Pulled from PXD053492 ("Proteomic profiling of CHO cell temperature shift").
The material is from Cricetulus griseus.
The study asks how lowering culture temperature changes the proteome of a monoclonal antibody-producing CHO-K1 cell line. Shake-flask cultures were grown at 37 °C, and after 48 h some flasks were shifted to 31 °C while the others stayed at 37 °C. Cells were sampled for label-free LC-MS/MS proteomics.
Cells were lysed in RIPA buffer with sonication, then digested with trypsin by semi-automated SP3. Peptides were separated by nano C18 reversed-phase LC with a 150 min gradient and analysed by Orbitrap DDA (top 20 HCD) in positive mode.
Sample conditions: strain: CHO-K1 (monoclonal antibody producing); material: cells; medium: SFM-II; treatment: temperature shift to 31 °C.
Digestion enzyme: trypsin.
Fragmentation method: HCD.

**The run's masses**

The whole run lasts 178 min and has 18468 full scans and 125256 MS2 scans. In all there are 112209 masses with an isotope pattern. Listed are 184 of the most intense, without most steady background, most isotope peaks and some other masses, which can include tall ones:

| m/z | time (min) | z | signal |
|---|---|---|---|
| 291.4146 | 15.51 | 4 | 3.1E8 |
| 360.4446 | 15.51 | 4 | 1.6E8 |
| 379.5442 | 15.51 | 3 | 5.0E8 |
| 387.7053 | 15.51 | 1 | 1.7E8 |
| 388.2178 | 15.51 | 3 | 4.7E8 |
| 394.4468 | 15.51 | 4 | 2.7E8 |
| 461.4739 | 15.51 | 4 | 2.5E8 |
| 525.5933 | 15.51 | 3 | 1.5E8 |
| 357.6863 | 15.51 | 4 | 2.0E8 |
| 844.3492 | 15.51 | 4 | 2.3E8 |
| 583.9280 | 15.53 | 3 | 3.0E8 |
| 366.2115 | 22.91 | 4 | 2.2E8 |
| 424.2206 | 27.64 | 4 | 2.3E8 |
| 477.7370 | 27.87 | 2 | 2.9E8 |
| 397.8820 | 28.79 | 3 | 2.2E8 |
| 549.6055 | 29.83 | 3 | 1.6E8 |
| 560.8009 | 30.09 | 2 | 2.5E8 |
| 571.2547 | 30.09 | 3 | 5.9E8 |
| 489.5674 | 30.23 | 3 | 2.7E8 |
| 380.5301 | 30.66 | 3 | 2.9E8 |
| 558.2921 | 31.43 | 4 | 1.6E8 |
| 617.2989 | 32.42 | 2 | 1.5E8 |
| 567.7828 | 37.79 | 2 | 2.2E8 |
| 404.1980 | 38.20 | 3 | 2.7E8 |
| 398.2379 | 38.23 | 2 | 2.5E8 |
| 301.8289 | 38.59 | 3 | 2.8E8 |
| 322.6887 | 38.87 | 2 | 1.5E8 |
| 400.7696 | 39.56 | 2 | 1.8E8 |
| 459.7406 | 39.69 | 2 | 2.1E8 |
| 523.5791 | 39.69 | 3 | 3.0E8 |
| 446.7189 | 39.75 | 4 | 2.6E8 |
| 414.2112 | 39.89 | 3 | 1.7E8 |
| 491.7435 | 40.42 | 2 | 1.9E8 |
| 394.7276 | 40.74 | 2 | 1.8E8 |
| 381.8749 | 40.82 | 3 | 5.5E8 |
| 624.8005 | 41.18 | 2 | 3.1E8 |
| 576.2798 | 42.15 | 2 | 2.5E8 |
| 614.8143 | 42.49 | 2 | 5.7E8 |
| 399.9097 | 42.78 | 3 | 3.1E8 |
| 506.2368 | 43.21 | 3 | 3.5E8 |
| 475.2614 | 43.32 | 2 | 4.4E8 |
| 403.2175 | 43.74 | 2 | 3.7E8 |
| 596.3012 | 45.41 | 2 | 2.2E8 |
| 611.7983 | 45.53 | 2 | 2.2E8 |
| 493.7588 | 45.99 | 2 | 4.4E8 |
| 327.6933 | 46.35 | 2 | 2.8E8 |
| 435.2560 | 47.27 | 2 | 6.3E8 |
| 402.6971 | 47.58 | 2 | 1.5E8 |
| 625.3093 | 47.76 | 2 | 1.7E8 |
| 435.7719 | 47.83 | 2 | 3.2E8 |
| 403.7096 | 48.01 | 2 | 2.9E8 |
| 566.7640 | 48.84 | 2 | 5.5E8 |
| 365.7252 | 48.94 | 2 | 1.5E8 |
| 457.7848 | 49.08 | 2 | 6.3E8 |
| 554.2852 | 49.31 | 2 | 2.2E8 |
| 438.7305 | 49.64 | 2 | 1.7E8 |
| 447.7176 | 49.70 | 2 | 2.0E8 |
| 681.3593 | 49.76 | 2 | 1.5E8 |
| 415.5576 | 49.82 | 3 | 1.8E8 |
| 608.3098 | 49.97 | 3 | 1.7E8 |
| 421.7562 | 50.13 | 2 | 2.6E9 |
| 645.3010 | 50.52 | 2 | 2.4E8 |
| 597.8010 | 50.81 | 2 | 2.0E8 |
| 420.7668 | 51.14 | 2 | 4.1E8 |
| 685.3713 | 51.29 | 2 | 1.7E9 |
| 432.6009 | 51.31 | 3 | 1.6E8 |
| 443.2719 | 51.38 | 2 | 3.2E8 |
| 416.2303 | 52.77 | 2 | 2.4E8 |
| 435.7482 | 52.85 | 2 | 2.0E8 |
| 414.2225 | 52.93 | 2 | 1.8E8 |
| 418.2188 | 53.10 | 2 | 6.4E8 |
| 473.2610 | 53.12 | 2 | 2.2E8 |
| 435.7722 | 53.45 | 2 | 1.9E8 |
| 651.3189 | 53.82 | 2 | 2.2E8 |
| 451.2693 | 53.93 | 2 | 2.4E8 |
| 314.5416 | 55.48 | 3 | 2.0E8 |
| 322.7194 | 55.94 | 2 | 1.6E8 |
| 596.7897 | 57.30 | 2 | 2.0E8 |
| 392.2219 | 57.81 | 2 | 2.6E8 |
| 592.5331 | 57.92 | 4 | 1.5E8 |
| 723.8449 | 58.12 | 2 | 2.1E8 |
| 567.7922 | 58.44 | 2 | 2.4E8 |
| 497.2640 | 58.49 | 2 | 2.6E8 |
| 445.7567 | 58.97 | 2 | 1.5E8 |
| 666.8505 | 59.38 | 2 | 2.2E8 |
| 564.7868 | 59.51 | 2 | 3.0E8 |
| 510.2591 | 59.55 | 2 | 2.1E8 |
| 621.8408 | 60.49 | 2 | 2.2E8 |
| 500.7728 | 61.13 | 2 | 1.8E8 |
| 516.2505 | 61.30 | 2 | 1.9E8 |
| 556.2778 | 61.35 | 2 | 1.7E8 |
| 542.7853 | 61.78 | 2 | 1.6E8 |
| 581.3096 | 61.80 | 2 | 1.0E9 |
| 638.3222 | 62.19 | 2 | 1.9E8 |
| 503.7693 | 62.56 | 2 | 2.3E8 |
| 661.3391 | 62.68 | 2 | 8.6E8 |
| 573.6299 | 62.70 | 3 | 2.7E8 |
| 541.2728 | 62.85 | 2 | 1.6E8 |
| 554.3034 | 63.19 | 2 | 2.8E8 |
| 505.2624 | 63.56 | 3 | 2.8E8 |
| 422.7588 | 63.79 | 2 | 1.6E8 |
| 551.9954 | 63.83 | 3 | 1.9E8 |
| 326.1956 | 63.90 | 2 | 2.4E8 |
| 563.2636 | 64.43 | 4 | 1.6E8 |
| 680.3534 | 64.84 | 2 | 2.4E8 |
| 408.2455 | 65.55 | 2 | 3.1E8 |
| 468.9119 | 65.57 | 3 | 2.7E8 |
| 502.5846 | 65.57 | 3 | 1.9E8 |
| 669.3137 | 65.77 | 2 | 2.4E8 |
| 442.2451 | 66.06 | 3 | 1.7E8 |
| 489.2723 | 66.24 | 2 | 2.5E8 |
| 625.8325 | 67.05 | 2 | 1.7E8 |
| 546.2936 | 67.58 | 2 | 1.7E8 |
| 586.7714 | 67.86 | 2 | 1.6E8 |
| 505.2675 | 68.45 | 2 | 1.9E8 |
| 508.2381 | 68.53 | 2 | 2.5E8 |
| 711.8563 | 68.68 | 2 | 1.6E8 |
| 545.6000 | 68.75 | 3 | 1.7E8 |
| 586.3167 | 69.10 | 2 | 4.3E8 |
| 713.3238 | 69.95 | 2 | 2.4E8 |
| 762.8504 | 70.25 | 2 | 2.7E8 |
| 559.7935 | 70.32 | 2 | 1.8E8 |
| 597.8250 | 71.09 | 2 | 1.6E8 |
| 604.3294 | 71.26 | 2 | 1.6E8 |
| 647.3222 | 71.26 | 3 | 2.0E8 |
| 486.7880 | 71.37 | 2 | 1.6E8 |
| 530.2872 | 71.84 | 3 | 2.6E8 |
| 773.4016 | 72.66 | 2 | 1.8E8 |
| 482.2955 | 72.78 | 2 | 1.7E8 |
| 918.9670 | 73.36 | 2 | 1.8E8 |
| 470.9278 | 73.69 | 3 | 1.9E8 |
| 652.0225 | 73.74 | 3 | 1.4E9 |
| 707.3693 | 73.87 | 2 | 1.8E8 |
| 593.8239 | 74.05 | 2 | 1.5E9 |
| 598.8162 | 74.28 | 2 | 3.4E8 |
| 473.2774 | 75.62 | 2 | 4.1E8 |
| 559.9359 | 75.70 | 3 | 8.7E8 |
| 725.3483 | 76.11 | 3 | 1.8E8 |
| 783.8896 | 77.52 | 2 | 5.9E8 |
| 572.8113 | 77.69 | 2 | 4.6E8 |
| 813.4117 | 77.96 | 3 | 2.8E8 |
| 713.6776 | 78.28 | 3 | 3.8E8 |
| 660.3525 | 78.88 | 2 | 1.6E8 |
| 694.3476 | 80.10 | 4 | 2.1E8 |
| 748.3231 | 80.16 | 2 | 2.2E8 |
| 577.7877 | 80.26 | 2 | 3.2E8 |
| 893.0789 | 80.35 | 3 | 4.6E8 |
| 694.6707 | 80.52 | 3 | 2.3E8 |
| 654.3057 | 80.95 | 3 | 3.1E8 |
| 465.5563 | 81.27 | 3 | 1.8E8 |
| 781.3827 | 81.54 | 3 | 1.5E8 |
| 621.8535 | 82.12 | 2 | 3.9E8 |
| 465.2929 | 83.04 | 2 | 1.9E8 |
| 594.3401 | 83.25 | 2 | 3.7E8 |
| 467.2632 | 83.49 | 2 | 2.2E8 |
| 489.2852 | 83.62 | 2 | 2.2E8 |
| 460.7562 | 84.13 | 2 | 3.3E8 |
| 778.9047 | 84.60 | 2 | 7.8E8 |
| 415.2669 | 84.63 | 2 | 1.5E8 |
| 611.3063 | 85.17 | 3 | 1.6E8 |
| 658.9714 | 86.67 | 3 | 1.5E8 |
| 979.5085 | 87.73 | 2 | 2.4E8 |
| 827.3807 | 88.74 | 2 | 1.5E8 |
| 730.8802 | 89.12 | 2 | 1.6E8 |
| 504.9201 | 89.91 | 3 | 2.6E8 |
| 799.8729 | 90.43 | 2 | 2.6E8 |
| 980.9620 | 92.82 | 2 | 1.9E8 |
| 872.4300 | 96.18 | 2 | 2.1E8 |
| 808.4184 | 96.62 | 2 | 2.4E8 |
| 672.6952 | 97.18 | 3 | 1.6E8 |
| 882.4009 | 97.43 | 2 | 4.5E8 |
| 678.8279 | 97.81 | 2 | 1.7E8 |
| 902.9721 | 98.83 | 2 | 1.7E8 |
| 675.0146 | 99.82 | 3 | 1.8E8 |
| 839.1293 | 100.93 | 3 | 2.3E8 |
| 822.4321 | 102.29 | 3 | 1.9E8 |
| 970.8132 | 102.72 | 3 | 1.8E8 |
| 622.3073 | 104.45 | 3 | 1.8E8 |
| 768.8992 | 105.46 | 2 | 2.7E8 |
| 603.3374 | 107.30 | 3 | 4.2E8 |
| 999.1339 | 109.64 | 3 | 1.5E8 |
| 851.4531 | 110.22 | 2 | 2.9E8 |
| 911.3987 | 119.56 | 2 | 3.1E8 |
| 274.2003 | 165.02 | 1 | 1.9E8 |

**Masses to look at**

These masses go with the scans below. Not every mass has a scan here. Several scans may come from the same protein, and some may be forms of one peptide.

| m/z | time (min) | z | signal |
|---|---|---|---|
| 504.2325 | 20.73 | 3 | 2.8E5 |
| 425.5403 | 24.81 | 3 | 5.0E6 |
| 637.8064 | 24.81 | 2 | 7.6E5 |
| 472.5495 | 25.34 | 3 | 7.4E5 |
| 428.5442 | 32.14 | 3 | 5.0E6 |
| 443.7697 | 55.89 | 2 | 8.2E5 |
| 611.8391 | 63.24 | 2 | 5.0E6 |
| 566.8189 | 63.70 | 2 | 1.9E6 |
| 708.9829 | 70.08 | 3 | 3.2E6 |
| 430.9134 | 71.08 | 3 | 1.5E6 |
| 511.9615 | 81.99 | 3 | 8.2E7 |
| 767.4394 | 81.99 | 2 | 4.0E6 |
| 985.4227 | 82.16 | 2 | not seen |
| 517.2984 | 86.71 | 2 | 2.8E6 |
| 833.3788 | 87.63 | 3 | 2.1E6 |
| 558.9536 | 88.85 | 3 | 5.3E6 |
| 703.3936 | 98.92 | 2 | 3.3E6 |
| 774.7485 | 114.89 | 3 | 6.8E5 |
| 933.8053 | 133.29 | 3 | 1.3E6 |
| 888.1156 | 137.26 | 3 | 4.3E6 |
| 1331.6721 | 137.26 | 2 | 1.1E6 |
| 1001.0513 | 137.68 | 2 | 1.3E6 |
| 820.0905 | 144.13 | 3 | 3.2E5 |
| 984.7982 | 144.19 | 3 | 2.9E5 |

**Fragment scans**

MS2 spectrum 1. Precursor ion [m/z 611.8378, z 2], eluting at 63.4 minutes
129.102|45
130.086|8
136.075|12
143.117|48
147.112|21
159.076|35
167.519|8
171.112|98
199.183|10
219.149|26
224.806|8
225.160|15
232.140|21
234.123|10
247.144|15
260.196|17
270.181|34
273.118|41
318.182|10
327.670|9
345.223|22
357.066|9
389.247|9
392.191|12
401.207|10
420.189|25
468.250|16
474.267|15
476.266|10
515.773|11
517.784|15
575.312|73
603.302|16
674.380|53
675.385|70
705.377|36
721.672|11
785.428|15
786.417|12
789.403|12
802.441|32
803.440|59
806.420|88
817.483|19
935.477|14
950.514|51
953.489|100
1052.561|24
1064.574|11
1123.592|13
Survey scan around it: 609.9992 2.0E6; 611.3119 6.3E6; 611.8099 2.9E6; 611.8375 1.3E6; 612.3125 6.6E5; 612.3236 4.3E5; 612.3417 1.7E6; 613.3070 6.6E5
Peptide: VAVFTGTASEIK - 99%
From: Large ribosomal subunit protein uL1m (LOC100760353, A0A9J7EZS7)
Identified fragments: 147.112 y1+, 260.196 y2+, 476.266 y4+, 705.377 y7+, 806.420 y8+, 953.489 y9+, 1052.561 y10+, 1123.592 y11+, 171.112 b2+, 270.181 b3+, 575.312 b6+, 129.102 y1-H2O+, 130.086 y1-NH3+, 789.403 y8-NH3+, 935.477 y9-H2O+, 468.250 y9-H2O++, 517.784 y10-H2O++, 143.117 a2+, 219.149 internal-VF-CO, 247.144 internal-VF, 318.182 internal-AVF
Probable co-eluting peptide: TGNFQVTELGR/2 at m/z 611.31, with 159.076 b2+, 232.140 y2+, 273.118 b3+, 345.223 y3+, 420.189 b4+, 474.267 y4+, 674.380 y6+, 802.441 y7+

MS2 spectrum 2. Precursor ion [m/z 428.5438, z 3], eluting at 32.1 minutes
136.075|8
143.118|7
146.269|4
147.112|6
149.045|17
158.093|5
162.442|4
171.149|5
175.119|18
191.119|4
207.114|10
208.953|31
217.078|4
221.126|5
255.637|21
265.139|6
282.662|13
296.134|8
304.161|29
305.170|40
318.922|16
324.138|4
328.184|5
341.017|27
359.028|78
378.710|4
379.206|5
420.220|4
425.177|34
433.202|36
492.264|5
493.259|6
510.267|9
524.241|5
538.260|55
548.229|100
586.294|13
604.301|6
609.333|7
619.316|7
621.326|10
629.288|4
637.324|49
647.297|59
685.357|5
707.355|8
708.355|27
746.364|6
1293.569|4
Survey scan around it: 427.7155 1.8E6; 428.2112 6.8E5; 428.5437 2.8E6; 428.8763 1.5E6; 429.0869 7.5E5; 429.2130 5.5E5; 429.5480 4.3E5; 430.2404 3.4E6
Peptide: TGHEIVVDEER - 99%
From: Large ribosomal subunit protein uL1m (LOC100760353, A0A9J7EZS7)
Identified fragments: 175.119 y1+, 304.161 y2+, 433.202 y3+, 548.229 y4+, 647.297 y5+, 746.364 y6+, 296.134 b3+, 425.177 b4+, 538.260 b5+, 637.324 b6+, 158.093 y1-NH3+, 629.288 y5-H2O+, 619.316 b6-H2O+, 510.267 a5+, 609.333 a6+

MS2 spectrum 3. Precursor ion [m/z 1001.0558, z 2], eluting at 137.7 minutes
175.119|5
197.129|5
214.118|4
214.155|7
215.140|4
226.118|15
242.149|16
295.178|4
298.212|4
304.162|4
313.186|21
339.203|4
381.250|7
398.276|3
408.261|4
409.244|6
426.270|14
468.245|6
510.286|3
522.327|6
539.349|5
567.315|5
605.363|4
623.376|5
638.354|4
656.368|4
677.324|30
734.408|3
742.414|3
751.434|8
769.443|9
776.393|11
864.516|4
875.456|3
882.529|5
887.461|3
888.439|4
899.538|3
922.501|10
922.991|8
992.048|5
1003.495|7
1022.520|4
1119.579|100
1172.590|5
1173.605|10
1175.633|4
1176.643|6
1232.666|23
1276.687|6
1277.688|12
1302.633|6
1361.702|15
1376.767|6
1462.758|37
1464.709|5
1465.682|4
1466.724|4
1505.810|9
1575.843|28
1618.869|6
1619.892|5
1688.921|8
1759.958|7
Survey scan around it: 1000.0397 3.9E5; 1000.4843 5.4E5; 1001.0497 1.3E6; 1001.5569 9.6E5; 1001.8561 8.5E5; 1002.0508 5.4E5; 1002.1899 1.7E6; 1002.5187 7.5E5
Peptide: QLAILTELPFVVPFEER - 99%
From: Ubiquitin-protein ligase E3C (Ube3c, A0A8C2LZX2)
Identified fragments: 175.119 y1+, 304.162 y2+, 677.324 y5+, 776.393 y6+, 875.456 y7+, 1022.520 y8+, 1119.579 y9+, 1232.666 y10+, 1361.702 y11+, 1462.758 y12+, 1575.843 y13+, 1688.921 y14+, 1759.958 y15+, 242.149 b2+, 313.186 b3+, 426.270 b4+, 539.349 b5+, 769.443 b7+, 882.529 b8+, 295.178 b3-H2O+, 408.261 b4-H2O+, 409.244 b4-NH3+, 522.327 b5-NH3+, 623.376 b6-NH3+, 751.434 b7-H2O+, 864.516 b8-H2O+, 214.155 a2+, 398.276 a4+, 992.048 precursor-H2O++, 197.129 internal-VP, 215.140 internal-LT, 298.212 internal-LAI

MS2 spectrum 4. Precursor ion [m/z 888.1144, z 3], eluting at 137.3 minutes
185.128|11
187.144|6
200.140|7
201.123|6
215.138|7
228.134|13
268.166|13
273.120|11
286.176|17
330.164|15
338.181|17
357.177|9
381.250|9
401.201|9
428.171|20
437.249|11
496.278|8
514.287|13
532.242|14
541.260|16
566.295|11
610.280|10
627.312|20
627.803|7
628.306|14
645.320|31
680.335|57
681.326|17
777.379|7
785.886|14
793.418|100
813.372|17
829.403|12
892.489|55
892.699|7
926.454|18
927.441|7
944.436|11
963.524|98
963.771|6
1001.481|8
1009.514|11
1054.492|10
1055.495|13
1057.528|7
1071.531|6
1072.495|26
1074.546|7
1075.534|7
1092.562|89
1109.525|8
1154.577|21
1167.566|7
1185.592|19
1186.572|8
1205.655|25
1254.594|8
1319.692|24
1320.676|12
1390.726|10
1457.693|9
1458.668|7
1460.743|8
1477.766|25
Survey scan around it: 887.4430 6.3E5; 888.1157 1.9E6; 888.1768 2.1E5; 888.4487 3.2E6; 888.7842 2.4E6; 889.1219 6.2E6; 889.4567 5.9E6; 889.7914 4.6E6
Peptide: IATLDMPSDQISANLEAVINEVYR - 99%
From: Large ribosomal subunit protein uL1m (LOC100760353, A0A9J7EZS7)
Identified fragments: 338.181 y2+, 437.249 y3+, 566.295 y4+, 680.335 y5+, 793.418 y6+, 892.489 y7+, 963.524 y8+, 1092.562 y9+, 1205.655 y10+, 1319.692 y11+, 1390.726 y12+, 1477.766 y13+, 1009.514 y18++, 185.128 b2+, 286.176 b3+, 514.287 b5+, 645.320 b6+, 829.403 b8+, 944.436 b9+, 1072.495 b10+, 1185.592 b11+, 1457.693 b14+, 1074.546 y9-H2O+, 1075.534 y9-NH3+, 1460.743 y13-NH3+, 268.166 b3-H2O+, 381.250 b4-H2O+, 496.278 b5-H2O+, 627.312 b6-H2O+, 1054.492 b10-H2O+, 1167.566 b11-H2O+, 1254.594 b12-H2O+, 187.144 internal-TL-CO, 200.140 internal-NL-CO, 201.123 internal-IS, 215.138 internal-TL, 228.134 internal-NL, 273.120 internal-SAN, 330.164 internal-TLD, 357.177 internal-DQI, 401.201 internal-ATLD, 541.260 internal-PSDQI

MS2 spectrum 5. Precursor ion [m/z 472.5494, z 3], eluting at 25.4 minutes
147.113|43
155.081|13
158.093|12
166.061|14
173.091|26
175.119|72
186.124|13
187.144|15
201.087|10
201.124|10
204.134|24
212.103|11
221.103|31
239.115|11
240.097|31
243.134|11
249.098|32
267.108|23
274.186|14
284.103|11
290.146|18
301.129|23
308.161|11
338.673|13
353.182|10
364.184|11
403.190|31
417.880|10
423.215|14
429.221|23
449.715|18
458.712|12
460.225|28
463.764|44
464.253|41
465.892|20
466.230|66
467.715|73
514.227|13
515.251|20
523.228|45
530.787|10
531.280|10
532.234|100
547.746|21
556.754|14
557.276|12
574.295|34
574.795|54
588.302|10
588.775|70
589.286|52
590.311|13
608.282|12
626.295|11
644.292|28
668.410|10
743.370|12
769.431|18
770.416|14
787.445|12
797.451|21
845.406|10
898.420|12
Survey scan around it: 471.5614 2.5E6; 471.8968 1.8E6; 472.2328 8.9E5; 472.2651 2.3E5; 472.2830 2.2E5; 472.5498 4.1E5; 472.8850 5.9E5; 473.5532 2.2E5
Peptide: AESTETAHAIDDR - 90%
From: Fidgetin-like protein 1 (Fignl1, G3HGG6)
Identified fragments: 175.119 y1+, 290.146 y2+, 589.286 y5+, 449.715 y8++, 608.282 y11++, 201.087 b2+, 158.093 y1-NH3+, 173.091 a2+

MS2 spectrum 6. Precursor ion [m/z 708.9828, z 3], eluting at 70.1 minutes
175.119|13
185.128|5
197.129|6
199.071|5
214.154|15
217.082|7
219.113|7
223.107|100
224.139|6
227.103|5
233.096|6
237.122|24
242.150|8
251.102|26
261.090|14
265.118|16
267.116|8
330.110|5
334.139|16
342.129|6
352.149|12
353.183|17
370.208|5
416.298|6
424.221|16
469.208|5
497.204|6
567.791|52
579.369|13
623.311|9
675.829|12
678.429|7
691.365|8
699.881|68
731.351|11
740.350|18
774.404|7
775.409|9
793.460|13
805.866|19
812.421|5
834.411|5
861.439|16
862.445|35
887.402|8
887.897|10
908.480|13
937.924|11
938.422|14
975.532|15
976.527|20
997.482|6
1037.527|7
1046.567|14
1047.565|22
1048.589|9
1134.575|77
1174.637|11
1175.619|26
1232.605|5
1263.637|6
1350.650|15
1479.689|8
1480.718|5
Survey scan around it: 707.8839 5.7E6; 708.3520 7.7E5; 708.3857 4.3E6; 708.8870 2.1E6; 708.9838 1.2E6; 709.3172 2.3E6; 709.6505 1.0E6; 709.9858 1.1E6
Peptide: SYTYMESEPEDDVYLKR - 99%
From: Large ribosomal subunit protein uL1m (LOC100760353, A0A9J7EZS7)
Identified fragments: 175.119 y1+, 416.298 y3+, 678.429 y5+, 793.460 y6+, 908.480 y7+, 1037.527 y8+, 1134.575 y9+, 567.791 y9++, 1350.650 y11+, 675.829 y11++, 1479.689 y12+, 740.350 y12++, 805.866 y13++, 887.402 y14++, 937.924 y15++, 251.102 b2+, 352.149 b3+, 623.311 y10-H2O++, 731.351 y12-H2O++, 334.139 b3-H2O+, 497.204 b4-H2O+, 223.107 a2+, 199.071 internal-ES-H2O, 217.082 internal-ES, 227.103 internal-EP, 233.096 internal-ME-CO, 237.122 internal-YT-CO, 261.090 internal-ME, 265.118 internal-YT, 342.129 internal-PED, 887.897 y14++ iso1, 938.422 y15++ iso1

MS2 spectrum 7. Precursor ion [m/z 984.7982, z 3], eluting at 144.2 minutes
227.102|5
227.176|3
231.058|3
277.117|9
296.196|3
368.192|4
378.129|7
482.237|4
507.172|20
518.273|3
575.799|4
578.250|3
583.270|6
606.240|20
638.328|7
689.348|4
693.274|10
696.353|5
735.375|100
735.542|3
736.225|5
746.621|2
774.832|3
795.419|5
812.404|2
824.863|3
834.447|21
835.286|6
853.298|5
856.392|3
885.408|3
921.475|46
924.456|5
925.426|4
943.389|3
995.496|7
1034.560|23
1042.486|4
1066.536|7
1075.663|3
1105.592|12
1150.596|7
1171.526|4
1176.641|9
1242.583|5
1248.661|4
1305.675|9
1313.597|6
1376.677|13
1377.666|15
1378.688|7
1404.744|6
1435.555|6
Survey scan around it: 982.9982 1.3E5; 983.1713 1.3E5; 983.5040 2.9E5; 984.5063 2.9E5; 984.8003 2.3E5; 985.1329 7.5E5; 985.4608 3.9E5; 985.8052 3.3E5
Peptide: DDFEVSC(+57.02)PELDQLVEAALSVPGVYGSR - 99%
From: Galactokinase (Galk1, A0A3L7HBS5)
Identified fragments: 482.237 y4+, 638.328 y6+, 735.375 y7+, 368.192 y7++, 834.447 y8+, 921.475 y9+, 1034.560 y10+, 1105.592 y11+, 1176.641 y12+, 1305.675 y13+, 1404.744 y14+, 231.058 b2+, 378.129 b3+, 507.172 b4+, 606.240 b5+, 693.274 b6+, 853.298 b7+, 1435.555 b12+, 835.286 b7-H2O+, 227.102 internal-PE, 277.117 internal-FE, 583.270 internal-PELDQ, 696.353 internal-PELDQL

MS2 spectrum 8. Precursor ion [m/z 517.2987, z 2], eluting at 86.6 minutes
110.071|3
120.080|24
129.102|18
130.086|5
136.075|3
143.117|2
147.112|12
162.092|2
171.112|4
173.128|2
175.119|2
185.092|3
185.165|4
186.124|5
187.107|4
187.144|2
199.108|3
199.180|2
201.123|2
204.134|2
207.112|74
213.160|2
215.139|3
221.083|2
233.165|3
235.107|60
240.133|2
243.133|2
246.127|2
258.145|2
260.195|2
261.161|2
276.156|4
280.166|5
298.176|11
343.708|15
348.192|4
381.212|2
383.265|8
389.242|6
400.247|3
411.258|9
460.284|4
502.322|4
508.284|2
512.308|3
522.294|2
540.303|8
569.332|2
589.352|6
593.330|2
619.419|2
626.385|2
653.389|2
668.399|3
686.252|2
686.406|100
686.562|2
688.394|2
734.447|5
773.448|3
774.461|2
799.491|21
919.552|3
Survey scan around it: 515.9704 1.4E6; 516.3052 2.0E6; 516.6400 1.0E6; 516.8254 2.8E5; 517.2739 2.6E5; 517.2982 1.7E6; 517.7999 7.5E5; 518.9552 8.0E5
Peptide: SFIPSLIEK - 99%
From: Ribosome biogenesis protein BOP1 (Bop1, A0A9J7JHG5)
Identified fragments: 147.112 y1+, 276.156 y2+, 389.242 y3+, 502.322 y4+, 589.352 y5+, 686.406 y6+, 343.708 y6++, 799.491 y7+, 400.247 y7++, 235.107 b2+, 348.192 b3+, 129.102 y1-H2O+, 130.086 y1-NH3+, 258.145 y2-H2O+, 668.399 y6-H2O+, 207.112 a2+, 173.128 internal-SL-CO, 185.092 internal-PS, 201.123 internal-SL, 215.139 internal-IE-CO, 233.165 internal-FI-CO, 243.133 internal-IE, 261.161 internal-FI, 280.166 internal-IPS-H2O, 298.176 internal-IPS, 411.258 internal-IPSL, 540.303 internal-PSLIE, 120.080 imm(F)

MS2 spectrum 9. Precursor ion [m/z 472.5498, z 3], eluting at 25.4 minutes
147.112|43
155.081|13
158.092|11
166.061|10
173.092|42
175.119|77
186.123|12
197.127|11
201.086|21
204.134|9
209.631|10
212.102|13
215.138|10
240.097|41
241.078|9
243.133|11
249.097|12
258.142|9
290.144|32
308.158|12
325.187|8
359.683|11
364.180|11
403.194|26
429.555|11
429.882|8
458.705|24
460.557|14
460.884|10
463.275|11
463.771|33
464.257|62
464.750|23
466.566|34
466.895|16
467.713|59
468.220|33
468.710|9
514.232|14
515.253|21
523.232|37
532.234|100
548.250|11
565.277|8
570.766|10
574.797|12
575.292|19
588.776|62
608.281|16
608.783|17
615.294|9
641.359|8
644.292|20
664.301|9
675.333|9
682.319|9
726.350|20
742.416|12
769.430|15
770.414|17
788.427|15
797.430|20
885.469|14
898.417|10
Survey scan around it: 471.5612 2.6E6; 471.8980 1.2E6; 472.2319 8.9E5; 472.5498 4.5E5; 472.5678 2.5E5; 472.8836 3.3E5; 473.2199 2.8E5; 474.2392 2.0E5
The same precursor as scan 5 and at about the same time. Recurring here: scan 5's b2+, y1+, y2+ and y11++.
Peptide: AESTETAHAIDDR - 90%
From: Fidgetin-like protein 1 (Fignl1, G3HGG6)
Identified fragments: 175.119 y1+, 290.144 y2+, 726.350 y6+, 608.281 y11++, 201.086 b2+, 158.092 y1-NH3+, 173.092 a2+, 608.783 y11++ iso1

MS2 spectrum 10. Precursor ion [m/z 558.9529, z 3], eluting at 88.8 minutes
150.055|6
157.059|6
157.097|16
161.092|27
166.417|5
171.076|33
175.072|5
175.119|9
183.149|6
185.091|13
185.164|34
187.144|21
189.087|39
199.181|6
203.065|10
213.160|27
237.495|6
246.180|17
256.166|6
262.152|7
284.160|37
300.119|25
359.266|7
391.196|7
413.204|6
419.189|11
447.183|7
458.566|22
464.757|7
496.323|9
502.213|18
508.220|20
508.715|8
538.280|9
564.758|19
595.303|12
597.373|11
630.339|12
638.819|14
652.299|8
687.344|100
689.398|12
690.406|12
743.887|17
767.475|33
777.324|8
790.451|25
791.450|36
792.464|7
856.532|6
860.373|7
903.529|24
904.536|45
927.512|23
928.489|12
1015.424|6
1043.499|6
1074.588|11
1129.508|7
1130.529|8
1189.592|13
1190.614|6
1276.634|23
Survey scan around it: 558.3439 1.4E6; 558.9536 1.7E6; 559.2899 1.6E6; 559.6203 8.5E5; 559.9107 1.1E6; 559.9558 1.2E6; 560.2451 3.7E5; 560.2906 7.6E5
Peptide: STLPSDFC(+57.02)GLTHLVK - 99%
From: Leucine-rich repeat-containing protein 59 (Lrrc59, A0A3L7HDV9)
Identified fragments: 246.180 y2+, 359.266 y3+, 496.323 y4+, 597.373 y5+, 767.475 y7+, 927.512 y8+, 1189.592 y10+, 595.303 y10++, 1276.634 y11+, 638.819 y11++, 687.344 y12++, 458.566 y12+++, 743.887 y13++, 189.087 b2+, 171.076 b2-H2O+, 284.160 b3-H2O+, 161.092 a2+, 157.097 internal-PS-CO, 175.072 internal-SD-CO, 185.091 internal-PS, 185.164 internal-LV-CO, 203.065 internal-SD, 213.160 internal-LV, 300.119 internal-PSD, 413.204 internal-LPSD, 447.183 internal-PSDF

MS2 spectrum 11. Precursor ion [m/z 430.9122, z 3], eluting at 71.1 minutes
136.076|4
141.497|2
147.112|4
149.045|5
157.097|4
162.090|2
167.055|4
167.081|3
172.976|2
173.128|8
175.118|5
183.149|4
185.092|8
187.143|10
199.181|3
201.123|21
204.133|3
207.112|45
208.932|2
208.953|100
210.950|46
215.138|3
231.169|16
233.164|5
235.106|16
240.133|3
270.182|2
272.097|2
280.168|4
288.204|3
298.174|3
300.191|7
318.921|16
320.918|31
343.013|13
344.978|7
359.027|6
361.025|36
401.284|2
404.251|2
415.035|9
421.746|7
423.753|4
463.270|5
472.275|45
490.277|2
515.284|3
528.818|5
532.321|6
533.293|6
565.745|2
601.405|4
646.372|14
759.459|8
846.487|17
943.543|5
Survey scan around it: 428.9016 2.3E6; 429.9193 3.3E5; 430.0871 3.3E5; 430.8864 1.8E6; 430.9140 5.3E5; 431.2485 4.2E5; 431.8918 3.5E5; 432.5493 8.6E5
Compared with scan 8, this peptide measures about 257.13 Da heavier. The peaks in common include scan 8's b2+ and y1+. Shifted by that mass: scan 8's y2+ to 533.293 (y4+ here), y3+ to 646.372 (y5+ here), y4+ to 759.459 (y6+ here), y5+ to 846.487 (y7+ here), y6+ to 943.543 (y8+ here).
Peptide: SFIPSLIEKEK - 99%
From: Ribosome biogenesis protein BOP1 (Bop1, A0A9J7JHG5)
Identified fragments: 147.112 y1+, 404.251 y3+, 533.293 y4+, 646.372 y5+, 759.459 y6+, 846.487 y7+, 423.753 y7++, 943.543 y8+, 472.275 y8++, 528.818 y9++, 235.106 b2+, 515.284 y4-H2O+, 463.270 y8-H2O++, 207.112 a2+, 298.174 internal-IPS

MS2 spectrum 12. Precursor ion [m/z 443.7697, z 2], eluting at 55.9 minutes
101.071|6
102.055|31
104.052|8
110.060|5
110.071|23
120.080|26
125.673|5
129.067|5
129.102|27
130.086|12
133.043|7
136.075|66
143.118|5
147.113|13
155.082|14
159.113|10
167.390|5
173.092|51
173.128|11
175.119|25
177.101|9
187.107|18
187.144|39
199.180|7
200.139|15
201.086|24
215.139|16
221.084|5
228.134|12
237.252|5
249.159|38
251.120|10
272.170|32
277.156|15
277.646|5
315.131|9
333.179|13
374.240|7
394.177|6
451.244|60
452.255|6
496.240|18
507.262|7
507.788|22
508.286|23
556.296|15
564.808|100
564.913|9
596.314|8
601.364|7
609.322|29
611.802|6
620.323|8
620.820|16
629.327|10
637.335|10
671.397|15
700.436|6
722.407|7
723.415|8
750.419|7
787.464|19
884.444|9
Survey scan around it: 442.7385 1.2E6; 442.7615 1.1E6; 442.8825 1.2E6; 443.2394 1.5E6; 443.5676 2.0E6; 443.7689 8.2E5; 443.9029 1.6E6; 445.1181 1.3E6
Peptide: VSVNILNK - 90%
From: SID1 transmembrane family member 2 isoform X1 (Sidt2, A0A8C2QL54)
Identified fragments: 147.113 y1+, 374.240 y3+, 601.364 y5+, 700.436 y6+, 787.464 y7+, 187.107 b2+, 129.102 y1-H2O+, 130.086 y1-NH3+, 159.113 a2+

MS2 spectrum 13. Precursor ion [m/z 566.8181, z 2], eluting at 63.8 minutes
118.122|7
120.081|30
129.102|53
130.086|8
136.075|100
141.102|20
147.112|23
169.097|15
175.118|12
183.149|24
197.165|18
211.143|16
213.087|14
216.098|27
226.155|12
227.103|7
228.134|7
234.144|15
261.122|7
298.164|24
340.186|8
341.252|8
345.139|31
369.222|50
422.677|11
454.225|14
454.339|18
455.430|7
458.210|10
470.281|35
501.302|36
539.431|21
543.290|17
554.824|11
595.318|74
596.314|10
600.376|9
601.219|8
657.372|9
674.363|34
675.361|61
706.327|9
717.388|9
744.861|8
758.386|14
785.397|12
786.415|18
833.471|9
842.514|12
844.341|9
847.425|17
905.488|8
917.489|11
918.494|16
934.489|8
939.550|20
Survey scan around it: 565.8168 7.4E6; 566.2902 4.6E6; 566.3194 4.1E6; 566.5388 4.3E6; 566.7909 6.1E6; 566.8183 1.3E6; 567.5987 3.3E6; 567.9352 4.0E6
Peptide: not identified

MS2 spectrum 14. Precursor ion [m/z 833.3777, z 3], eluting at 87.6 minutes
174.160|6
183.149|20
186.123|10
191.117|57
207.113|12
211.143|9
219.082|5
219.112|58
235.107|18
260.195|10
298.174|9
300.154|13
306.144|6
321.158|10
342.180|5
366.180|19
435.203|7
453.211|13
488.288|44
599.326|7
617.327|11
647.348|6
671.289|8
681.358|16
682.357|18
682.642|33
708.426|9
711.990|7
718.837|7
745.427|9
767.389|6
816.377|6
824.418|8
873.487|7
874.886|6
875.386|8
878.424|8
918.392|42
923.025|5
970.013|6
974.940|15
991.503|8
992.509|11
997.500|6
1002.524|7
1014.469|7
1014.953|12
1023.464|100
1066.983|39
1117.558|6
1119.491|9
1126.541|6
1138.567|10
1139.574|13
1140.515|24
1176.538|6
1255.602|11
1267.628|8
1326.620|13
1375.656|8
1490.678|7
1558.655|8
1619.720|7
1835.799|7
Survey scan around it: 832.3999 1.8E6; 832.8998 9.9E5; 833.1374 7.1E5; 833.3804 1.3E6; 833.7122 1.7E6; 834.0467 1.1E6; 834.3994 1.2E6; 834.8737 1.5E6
Peptide: FAFSPLSEEDEEDEQKEPMLK - 99%
From: Transmembrane protein 87A (Tmem87a, A0A8C2LJ03)
Identified fragments: 260.195 y2+, 488.288 y4+, 617.327 y5+, 745.427 y6+, 873.487 y7+, 1002.524 y8+, 1117.558 y9+, 1375.656 y11+, 1490.678 y12+, 1619.720 y13+, 874.886 y14++, 1835.799 y15+, 918.392 y15++, 974.940 y16++, 1023.464 y17++, 1066.983 y18++, 1140.515 y19++, 219.112 b2+, 366.180 b3+, 453.211 b4+, 1176.538 b20++, 599.326 y5-H2O+, 1014.469 y17-H2O++, 1014.953 y17-NH3++, 435.203 b4-H2O+, 191.117 a2+, 183.149 internal-PL-CO, 207.113 internal-FS-CO, 211.143 internal-PL, 235.107 internal-FS, 298.174 internal-SPL, 306.144 internal-AFS, 671.289 internal-PLSEED, 875.386 y14++ iso1

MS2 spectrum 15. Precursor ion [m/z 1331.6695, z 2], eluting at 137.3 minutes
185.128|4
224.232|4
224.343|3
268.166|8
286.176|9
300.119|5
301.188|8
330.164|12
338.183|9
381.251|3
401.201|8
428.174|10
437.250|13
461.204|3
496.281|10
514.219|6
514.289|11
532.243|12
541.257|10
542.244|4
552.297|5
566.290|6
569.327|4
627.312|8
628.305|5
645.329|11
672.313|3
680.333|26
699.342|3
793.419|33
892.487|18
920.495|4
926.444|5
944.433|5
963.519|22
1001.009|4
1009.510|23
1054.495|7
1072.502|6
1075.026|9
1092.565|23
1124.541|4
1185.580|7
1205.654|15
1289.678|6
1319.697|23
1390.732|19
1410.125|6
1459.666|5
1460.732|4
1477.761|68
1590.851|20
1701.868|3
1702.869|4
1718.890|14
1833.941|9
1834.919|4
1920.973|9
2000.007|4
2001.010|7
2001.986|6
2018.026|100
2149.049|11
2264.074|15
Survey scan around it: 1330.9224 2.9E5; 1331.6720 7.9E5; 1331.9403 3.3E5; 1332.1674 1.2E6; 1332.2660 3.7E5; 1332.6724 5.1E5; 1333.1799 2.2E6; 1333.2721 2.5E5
Same neutral mass as scan 4, in a different charge state and at about the same time. Recurring here: scan 4's y7+, y8+, y9+, y10+, y11+, y12+, y13+ and y18++.
Peptide: IATLDMPSDQISANLEAVINEVYR - 99%
From: Large ribosomal subunit protein uL1m (LOC100760353, A0A9J7EZS7)
Identified fragments: 338.183 y2+, 437.250 y3+, 566.290 y4+, 680.333 y5+, 793.419 y6+, 892.487 y7+, 963.519 y8+, 1092.565 y9+, 1205.654 y10+, 1319.697 y11+, 1390.732 y12+, 1477.761 y13+, 1590.851 y14+, 1718.890 y15+, 1833.941 y16+, 1920.973 y17+, 2018.026 y18+, 1009.510 y18++, 2149.049 y19+, 1075.026 y19++, 2264.074 y20+, 185.128 b2+, 286.176 b3+, 514.289 b5+, 645.329 b6+, 944.433 b9+, 1072.502 b10+, 1185.580 b11+, 1460.732 y13-NH3+, 1701.868 y15-NH3+, 2000.007 y18-H2O+, 2001.010 y18-NH3+, 1001.009 y18-NH3++, 268.166 b3-H2O+, 381.251 b4-H2O+, 496.281 b5-H2O+, 627.312 b6-H2O+, 926.444 b9-H2O+, 1054.495 b10-H2O+, 300.119 internal-PSD, 330.164 internal-TLD, 401.201 internal-ATLD, 428.174 internal-PSDQ, 461.204 internal-TLDM, 541.257 internal-PSDQI, 1702.869 y15-NH3+ iso1

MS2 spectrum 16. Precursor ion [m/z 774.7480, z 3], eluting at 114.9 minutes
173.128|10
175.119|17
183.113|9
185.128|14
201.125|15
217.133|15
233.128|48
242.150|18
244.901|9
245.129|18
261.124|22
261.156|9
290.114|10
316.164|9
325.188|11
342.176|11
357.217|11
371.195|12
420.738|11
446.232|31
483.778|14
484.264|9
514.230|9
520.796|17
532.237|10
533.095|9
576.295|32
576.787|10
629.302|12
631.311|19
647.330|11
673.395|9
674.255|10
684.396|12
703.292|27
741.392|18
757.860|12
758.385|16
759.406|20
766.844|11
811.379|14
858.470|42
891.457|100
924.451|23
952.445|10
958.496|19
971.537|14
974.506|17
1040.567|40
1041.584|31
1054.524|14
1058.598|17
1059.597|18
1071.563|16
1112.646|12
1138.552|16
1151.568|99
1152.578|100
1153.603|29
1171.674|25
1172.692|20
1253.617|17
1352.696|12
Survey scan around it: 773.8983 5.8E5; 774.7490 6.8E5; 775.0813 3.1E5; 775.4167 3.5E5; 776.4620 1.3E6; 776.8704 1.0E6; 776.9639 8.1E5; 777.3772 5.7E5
Peptide: KVEPFASVISLPYPFASEVNK - 99%
From: Large ribosomal subunit protein uL1m (LOC100760353, A0A9J7EZS7)
Identified fragments: 261.156 y2+, 576.295 y5+, 647.330 y6+, 891.457 y8+, 446.232 y8++, 1054.524 y9+, 1151.568 y10+, 357.217 b3+, 759.406 b7+, 858.470 b8+, 971.537 b9+, 1058.598 b10+, 1171.674 b11+, 974.506 y18-H2O++, 741.392 b7-H2O+, 371.195 b7-H2O++, 420.738 b8-H2O++, 1040.567 b10-H2O+, 520.796 b10-H2O++, 173.128 internal-IS-CO, 183.113 internal-IS-H2O, 201.125 internal-IS, 217.133 internal-PF-CO, 233.128 internal-PY-CO, 245.129 internal-PF, 261.124 internal-PY, 316.164 internal-PFA, 532.237 internal-PFASE, 631.311 internal-PFASEV, 1059.597 b10+ iso1, 1152.578 y10+ iso1

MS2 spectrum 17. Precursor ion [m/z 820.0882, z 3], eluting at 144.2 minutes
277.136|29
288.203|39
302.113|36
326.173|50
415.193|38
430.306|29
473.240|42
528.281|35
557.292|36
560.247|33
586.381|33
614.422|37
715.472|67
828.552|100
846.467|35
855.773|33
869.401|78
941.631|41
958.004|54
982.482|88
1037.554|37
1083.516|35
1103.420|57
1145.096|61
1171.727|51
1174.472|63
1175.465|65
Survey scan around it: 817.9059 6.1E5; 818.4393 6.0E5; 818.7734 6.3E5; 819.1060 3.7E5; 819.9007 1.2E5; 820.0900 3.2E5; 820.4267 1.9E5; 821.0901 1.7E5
Peptide: AVSGASAGDYSDAIETLLTAIAVIK plus a sodium ion in place of a proton (+21.982 Da), site not determined - 40%
From: Cleavage and polyadenylation specificity factor subunit 7 (Cpsf7, A0A8C2QM20), if the peptide is right
Identified fragments: 430.306 y4+, 614.422 y6+, 715.472 y7+, 828.552 y8+, 941.631 y9+, 1171.727 y11+, 958.004 y18++, 473.240 b6+, 1103.420 b12+, 1174.472 b13+

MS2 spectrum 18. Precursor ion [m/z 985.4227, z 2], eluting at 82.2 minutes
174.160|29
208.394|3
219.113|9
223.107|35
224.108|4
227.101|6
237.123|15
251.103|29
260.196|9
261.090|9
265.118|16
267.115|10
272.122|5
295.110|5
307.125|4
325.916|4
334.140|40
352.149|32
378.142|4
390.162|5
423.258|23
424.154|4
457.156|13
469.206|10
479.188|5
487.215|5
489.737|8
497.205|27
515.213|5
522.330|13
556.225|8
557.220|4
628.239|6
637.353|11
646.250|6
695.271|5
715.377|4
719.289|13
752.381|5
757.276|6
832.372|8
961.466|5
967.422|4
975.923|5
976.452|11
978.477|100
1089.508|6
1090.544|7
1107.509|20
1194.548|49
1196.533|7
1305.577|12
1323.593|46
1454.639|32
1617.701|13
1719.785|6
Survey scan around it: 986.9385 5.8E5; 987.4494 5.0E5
Peptide: SYTYMESEPEDDVYLK selected as M+1 - 99%
From: Large ribosomal subunit protein uL1m (LOC100760353, A0A9J7EZS7)
Identified fragments: 260.196 y2+, 423.258 y3+, 522.330 y4+, 637.353 y5+, 752.381 y6+, 978.477 y8+, 489.737 y8++, 1107.509 y9+, 1194.548 y10+, 1323.593 y11+, 1454.639 y12+, 1617.701 y13+, 251.103 b2+, 352.149 b3+, 515.213 b4+, 646.250 b5+, 1089.508 y9-H2O+, 1305.577 y11-H2O+, 334.140 b3-H2O+, 497.205 b4-H2O+, 628.239 b5-H2O+, 757.276 b6-H2O+, 223.107 a2+, 487.215 a4+, 975.923 precursor-H2O++, 227.101 internal-EP, 237.123 internal-YT-CO, 261.090 internal-ME, 265.118 internal-YT, 267.115 internal-YM-CO, 295.110 internal-YM, 424.154 internal-YME, 457.156 internal-PEDD, 556.225 internal-PEDDV, 719.289 internal-PEDDVY, 224.108 a2+ iso1

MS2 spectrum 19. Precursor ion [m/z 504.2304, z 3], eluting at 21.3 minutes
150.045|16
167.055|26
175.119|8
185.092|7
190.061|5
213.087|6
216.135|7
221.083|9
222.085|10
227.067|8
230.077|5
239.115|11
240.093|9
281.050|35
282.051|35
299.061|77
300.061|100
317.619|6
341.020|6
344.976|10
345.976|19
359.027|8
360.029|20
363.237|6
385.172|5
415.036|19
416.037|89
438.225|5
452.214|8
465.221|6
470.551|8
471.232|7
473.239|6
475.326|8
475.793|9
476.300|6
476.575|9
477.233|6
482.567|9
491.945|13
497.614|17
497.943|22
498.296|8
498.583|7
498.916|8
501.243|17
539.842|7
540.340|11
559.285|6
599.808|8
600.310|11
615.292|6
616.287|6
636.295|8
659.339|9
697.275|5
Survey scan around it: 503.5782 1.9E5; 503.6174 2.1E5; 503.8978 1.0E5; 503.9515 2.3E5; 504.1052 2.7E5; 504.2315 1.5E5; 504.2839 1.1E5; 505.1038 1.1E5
Peptide: no peptide assigned

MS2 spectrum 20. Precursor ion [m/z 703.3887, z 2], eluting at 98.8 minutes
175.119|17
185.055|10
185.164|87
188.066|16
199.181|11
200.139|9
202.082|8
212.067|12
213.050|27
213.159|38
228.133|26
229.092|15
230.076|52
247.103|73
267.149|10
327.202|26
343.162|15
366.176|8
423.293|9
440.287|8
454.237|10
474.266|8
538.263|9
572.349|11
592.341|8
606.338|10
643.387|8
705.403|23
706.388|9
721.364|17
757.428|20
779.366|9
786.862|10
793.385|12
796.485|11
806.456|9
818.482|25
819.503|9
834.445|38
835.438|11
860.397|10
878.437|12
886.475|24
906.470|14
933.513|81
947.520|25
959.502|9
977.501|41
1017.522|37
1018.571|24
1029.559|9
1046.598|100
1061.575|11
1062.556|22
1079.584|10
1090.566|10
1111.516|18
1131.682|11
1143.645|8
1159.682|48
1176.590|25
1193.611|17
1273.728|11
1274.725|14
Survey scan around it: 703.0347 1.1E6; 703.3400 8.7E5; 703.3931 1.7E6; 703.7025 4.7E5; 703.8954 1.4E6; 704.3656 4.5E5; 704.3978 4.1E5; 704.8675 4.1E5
Peptide: LVNLQHLDLLNN - 99%
From: Leucine-rich repeat-containing protein 59 (Lrrc59, A0A3L7HDV9)
Identified fragments: 247.103 y2+, 1079.584 y9+, 213.159 b2+, 327.202 b3+, 440.287 b4+, 705.403 b6+, 818.482 b7+, 933.513 b8+, 1046.598 b9+, 1159.682 b10+, 1273.728 b11+, 229.092 y2-H2O+, 230.076 y2-NH3+, 343.162 y3-NH3+, 1061.575 y9-H2O+, 1062.556 y9-NH3+, 1176.590 y10-NH3+, 185.164 a2+, 1131.682 a10+, 200.139 internal-NL-CO, 228.133 internal-NL, 366.176 internal-HLD, 1274.725 b11+ iso1

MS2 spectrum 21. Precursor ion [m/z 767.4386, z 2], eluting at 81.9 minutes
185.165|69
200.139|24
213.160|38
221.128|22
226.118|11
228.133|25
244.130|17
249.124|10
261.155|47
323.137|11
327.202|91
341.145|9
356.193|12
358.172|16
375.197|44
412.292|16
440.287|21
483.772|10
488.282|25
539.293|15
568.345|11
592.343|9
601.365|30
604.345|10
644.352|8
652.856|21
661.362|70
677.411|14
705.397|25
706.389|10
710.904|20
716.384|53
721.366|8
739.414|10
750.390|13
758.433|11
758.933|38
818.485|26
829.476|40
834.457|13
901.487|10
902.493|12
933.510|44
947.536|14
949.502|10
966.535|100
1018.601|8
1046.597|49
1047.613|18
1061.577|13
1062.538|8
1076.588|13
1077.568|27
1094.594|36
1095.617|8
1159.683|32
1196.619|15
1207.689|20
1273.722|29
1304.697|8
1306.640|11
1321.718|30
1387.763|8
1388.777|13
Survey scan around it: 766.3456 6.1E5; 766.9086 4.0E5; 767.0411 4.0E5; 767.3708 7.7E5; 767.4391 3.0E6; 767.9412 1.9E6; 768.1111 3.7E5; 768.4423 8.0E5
Compared with scan 20, the neutral mass is about 128.10 Da heavier. The peaks in common include scan 20's b3+, b4+, b6+, b7+, b8+, b9+, b10+ and b11+. Moved by the same mass: scan 20's y2+ to 375.197 (y3+ here).
Peptide: LVNLQHLDLLNNK - 99%
From: Leucine-rich repeat-containing protein 59 (Lrrc59, A0A3L7HDV9)
Identified fragments: 261.155 y2+, 375.197 y3+, 488.282 y4+, 601.365 y5+, 716.384 y6+, 829.476 y7+, 966.535 y8+, 483.772 y8++, 1094.594 y9+, 604.345 y10++, 1321.718 y11+, 661.362 y11++, 710.904 y12++, 213.160 b2+, 327.202 b3+, 440.287 b4+, 568.345 b5+, 705.397 b6+, 818.485 b7+, 933.510 b8+, 1046.597 b9+, 1159.683 b10+, 1273.722 b11+, 1387.763 b12+, 244.130 y2-NH3+, 358.172 y3-NH3+, 949.502 y8-NH3+, 1076.588 y9-H2O+, 1077.568 y9-NH3+, 1304.697 y11-NH3+, 652.856 y11-NH3++, 185.165 a2+, 412.292 a4+, 677.411 a6+, 1018.601 a9+, 758.433 precursor-H2O++, 758.933 precursor-NH3++, 200.139 internal-NL-CO, 228.133 internal-NL, 356.193 internal-NLQ, 1388.777 b12+ iso1

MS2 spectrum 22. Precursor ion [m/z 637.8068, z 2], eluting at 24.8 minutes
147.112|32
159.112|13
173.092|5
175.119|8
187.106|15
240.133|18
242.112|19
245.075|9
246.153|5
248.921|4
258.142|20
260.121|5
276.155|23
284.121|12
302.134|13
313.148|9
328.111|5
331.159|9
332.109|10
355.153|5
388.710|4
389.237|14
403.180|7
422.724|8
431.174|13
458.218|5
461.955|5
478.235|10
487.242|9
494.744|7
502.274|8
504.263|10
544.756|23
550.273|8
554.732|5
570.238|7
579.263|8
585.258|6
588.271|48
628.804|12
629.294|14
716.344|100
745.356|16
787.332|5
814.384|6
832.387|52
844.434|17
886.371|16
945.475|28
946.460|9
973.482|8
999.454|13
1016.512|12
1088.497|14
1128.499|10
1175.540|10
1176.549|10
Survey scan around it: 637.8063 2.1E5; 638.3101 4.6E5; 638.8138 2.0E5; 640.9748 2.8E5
Peptide: VSDEKPDDIEK - 99%
From: Large ribosomal subunit protein uL1m (LOC100760353, A0A9J7EZS7)
Identified fragments: 147.112 y1+, 276.155 y2+, 389.237 y3+, 504.263 y4+, 716.344 y6+, 844.434 y7+, 422.724 y7++, 973.482 y8+, 487.242 y8++, 1088.497 y9+, 544.756 y9++, 1175.540 y10+, 588.271 y10++, 187.106 b2+, 302.134 b3+, 431.174 b4+, 886.371 b8+, 999.454 b9+, 1128.499 b10+, 258.142 y2-H2O+, 478.235 y8-H2O++, 579.263 y10-H2O++, 284.121 b3-H2O+, 159.112 a2+, 403.180 a4+, 628.804 precursor-H2O++, 629.294 precursor-NH3++, 245.075 internal-DE, 328.111 internal-PDD, 332.109 internal-SDE, 570.238 internal-PDDIE, 1176.549 y10+ iso1
Probable co-eluting peptide: ASTALSNEQQAR/2 at m/z 638.31, with 175.119 y1+, 246.153 y2+, 260.121 b3+, 331.159 b4+, 745.356 y6+, 832.387 y7+, 945.475 y8+, 1016.512 y9+

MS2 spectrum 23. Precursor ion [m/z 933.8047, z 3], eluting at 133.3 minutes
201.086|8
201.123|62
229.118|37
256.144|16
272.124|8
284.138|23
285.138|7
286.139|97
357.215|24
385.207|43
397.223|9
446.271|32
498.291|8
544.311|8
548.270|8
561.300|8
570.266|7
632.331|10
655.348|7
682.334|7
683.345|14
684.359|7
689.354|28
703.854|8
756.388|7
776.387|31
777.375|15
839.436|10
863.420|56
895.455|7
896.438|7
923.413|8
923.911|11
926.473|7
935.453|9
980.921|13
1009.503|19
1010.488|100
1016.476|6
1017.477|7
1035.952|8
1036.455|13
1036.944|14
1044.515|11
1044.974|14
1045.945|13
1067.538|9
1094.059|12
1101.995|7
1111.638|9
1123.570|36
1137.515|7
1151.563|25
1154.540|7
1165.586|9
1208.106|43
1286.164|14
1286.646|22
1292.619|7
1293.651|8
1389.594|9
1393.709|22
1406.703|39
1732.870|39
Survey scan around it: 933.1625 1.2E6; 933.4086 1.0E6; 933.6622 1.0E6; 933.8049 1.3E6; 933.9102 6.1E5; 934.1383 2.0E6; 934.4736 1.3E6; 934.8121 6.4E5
Peptide: DLGVLDVAFHPTQPWIFSSGADGTIR - 99%
From: Ribosome biogenesis protein BOP1 (Bop1, A0A9J7JHG5)
Identified fragments: 446.271 y4+, 561.300 y5+, 632.331 y6+, 689.354 y7+, 776.387 y8+, 863.420 y9+, 1010.488 y10+, 1123.570 y11+, 1406.703 y13+, 703.854 y13++, 1732.870 y16+, 1044.515 y19++, 1094.059 y20++, 1151.563 y21++, 1208.106 y22++, 229.118 b2+, 286.139 b3+, 385.207 b4+, 498.291 b5+, 1393.709 b13+, 1292.619 y12-NH3+, 201.123 a2+, 357.215 a4+, 256.144 internal-PW-CO, 284.138 internal-PW, 397.223 internal-PWI

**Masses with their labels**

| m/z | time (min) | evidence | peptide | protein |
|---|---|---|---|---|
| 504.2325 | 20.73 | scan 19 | unassigned | - |
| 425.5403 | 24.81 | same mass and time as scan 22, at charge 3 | VSDEKPDDIEK | Large ribosomal subunit protein uL1m (A0A9J7EZS7) |
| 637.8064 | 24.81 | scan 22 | VSDEKPDDIEK | Large ribosomal subunit protein uL1m (A0A9J7EZS7) |
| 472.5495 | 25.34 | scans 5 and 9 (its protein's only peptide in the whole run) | AESTETAHAIDDR | Fignl1 (rests on one peptide) |
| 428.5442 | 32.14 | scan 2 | TGHEIVVDEER | Large ribosomal subunit protein uL1m (A0A9J7EZS7) |
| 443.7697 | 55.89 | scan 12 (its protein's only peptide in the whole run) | VSVNILNK | Sidt2 (rests on one peptide) |
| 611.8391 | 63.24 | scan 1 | VAVFTGTASEIK | Large ribosomal subunit protein uL1m (A0A9J7EZS7) |
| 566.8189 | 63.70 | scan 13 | unassigned | - |
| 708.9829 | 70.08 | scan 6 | SYTYMESEPEDDVYLKR | Large ribosomal subunit protein uL1m (A0A9J7EZS7) |
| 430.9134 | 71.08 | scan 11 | SFIPSLIEKEK | Bop1 |
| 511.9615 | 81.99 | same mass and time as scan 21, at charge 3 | LVNLQHLDLLNNK | Lrrc59 |
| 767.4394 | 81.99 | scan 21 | LVNLQHLDLLNNK | Lrrc59 |
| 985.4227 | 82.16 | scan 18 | SYTYMESEPEDDVYLK selected as M+1 | Large ribosomal subunit protein uL1m (A0A9J7EZS7) |
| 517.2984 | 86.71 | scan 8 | SFIPSLIEK | Bop1 |
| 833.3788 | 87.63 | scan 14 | FAFSPLSEEDEEDEQKEPMLK | Tmem87a |
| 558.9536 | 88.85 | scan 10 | STLPSDFC(+57.02)GLTHLVK | Lrrc59 |
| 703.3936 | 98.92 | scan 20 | LVNLQHLDLLNN | Lrrc59 |
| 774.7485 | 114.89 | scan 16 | KVEPFASVISLPYPFASEVNK | Large ribosomal subunit protein uL1m (A0A9J7EZS7) |
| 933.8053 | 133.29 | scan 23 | DLGVLDVAFHPTQPWIFSSGADGTIR | Bop1 |
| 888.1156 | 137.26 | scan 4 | IATLDMPSDQISANLEAVINEVYR | Large ribosomal subunit protein uL1m (A0A9J7EZS7) |
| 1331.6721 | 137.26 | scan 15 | IATLDMPSDQISANLEAVINEVYR | Large ribosomal subunit protein uL1m (A0A9J7EZS7) |
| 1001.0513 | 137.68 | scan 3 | QLAILTELPFVVPFEER | Ube3c |
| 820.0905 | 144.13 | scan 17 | AVSGASAGDYSDAIETLLTAIAVIK with a sodium ion in place of a proton (+21.982 Da); the site is not settled (only a guess) | Cpsf7, if the peptide is right |
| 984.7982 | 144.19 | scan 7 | DDFEVSC(+57.02)PELDQLVEAALSVPGVYGSR | Galk1 |

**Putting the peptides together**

- Scans 1, 2, 4, 6, 15, 16, 18 and 22: 7 peptides of Large ribosomal subunit protein uL1m (LOC100760353, A0A9J7EZS7). These scans cover residues 70-80, 83-99, 145-177, 248-258 and 266-289 of its 330 residues.
- Scans 8, 11 and 23: 3 peptides of Ribosome biogenesis protein BOP1 (Bop1, A0A9J7JHG5). These scans cover residues 229-239 and 702-727 of its 730 residues.
- Scans 10, 20 and 21: 3 peptides of Leucine-rich repeat-containing protein 59 (Lrrc59, A0A3L7HDV9). These scans cover residues 52-66 and 84-96 of its 307 residues.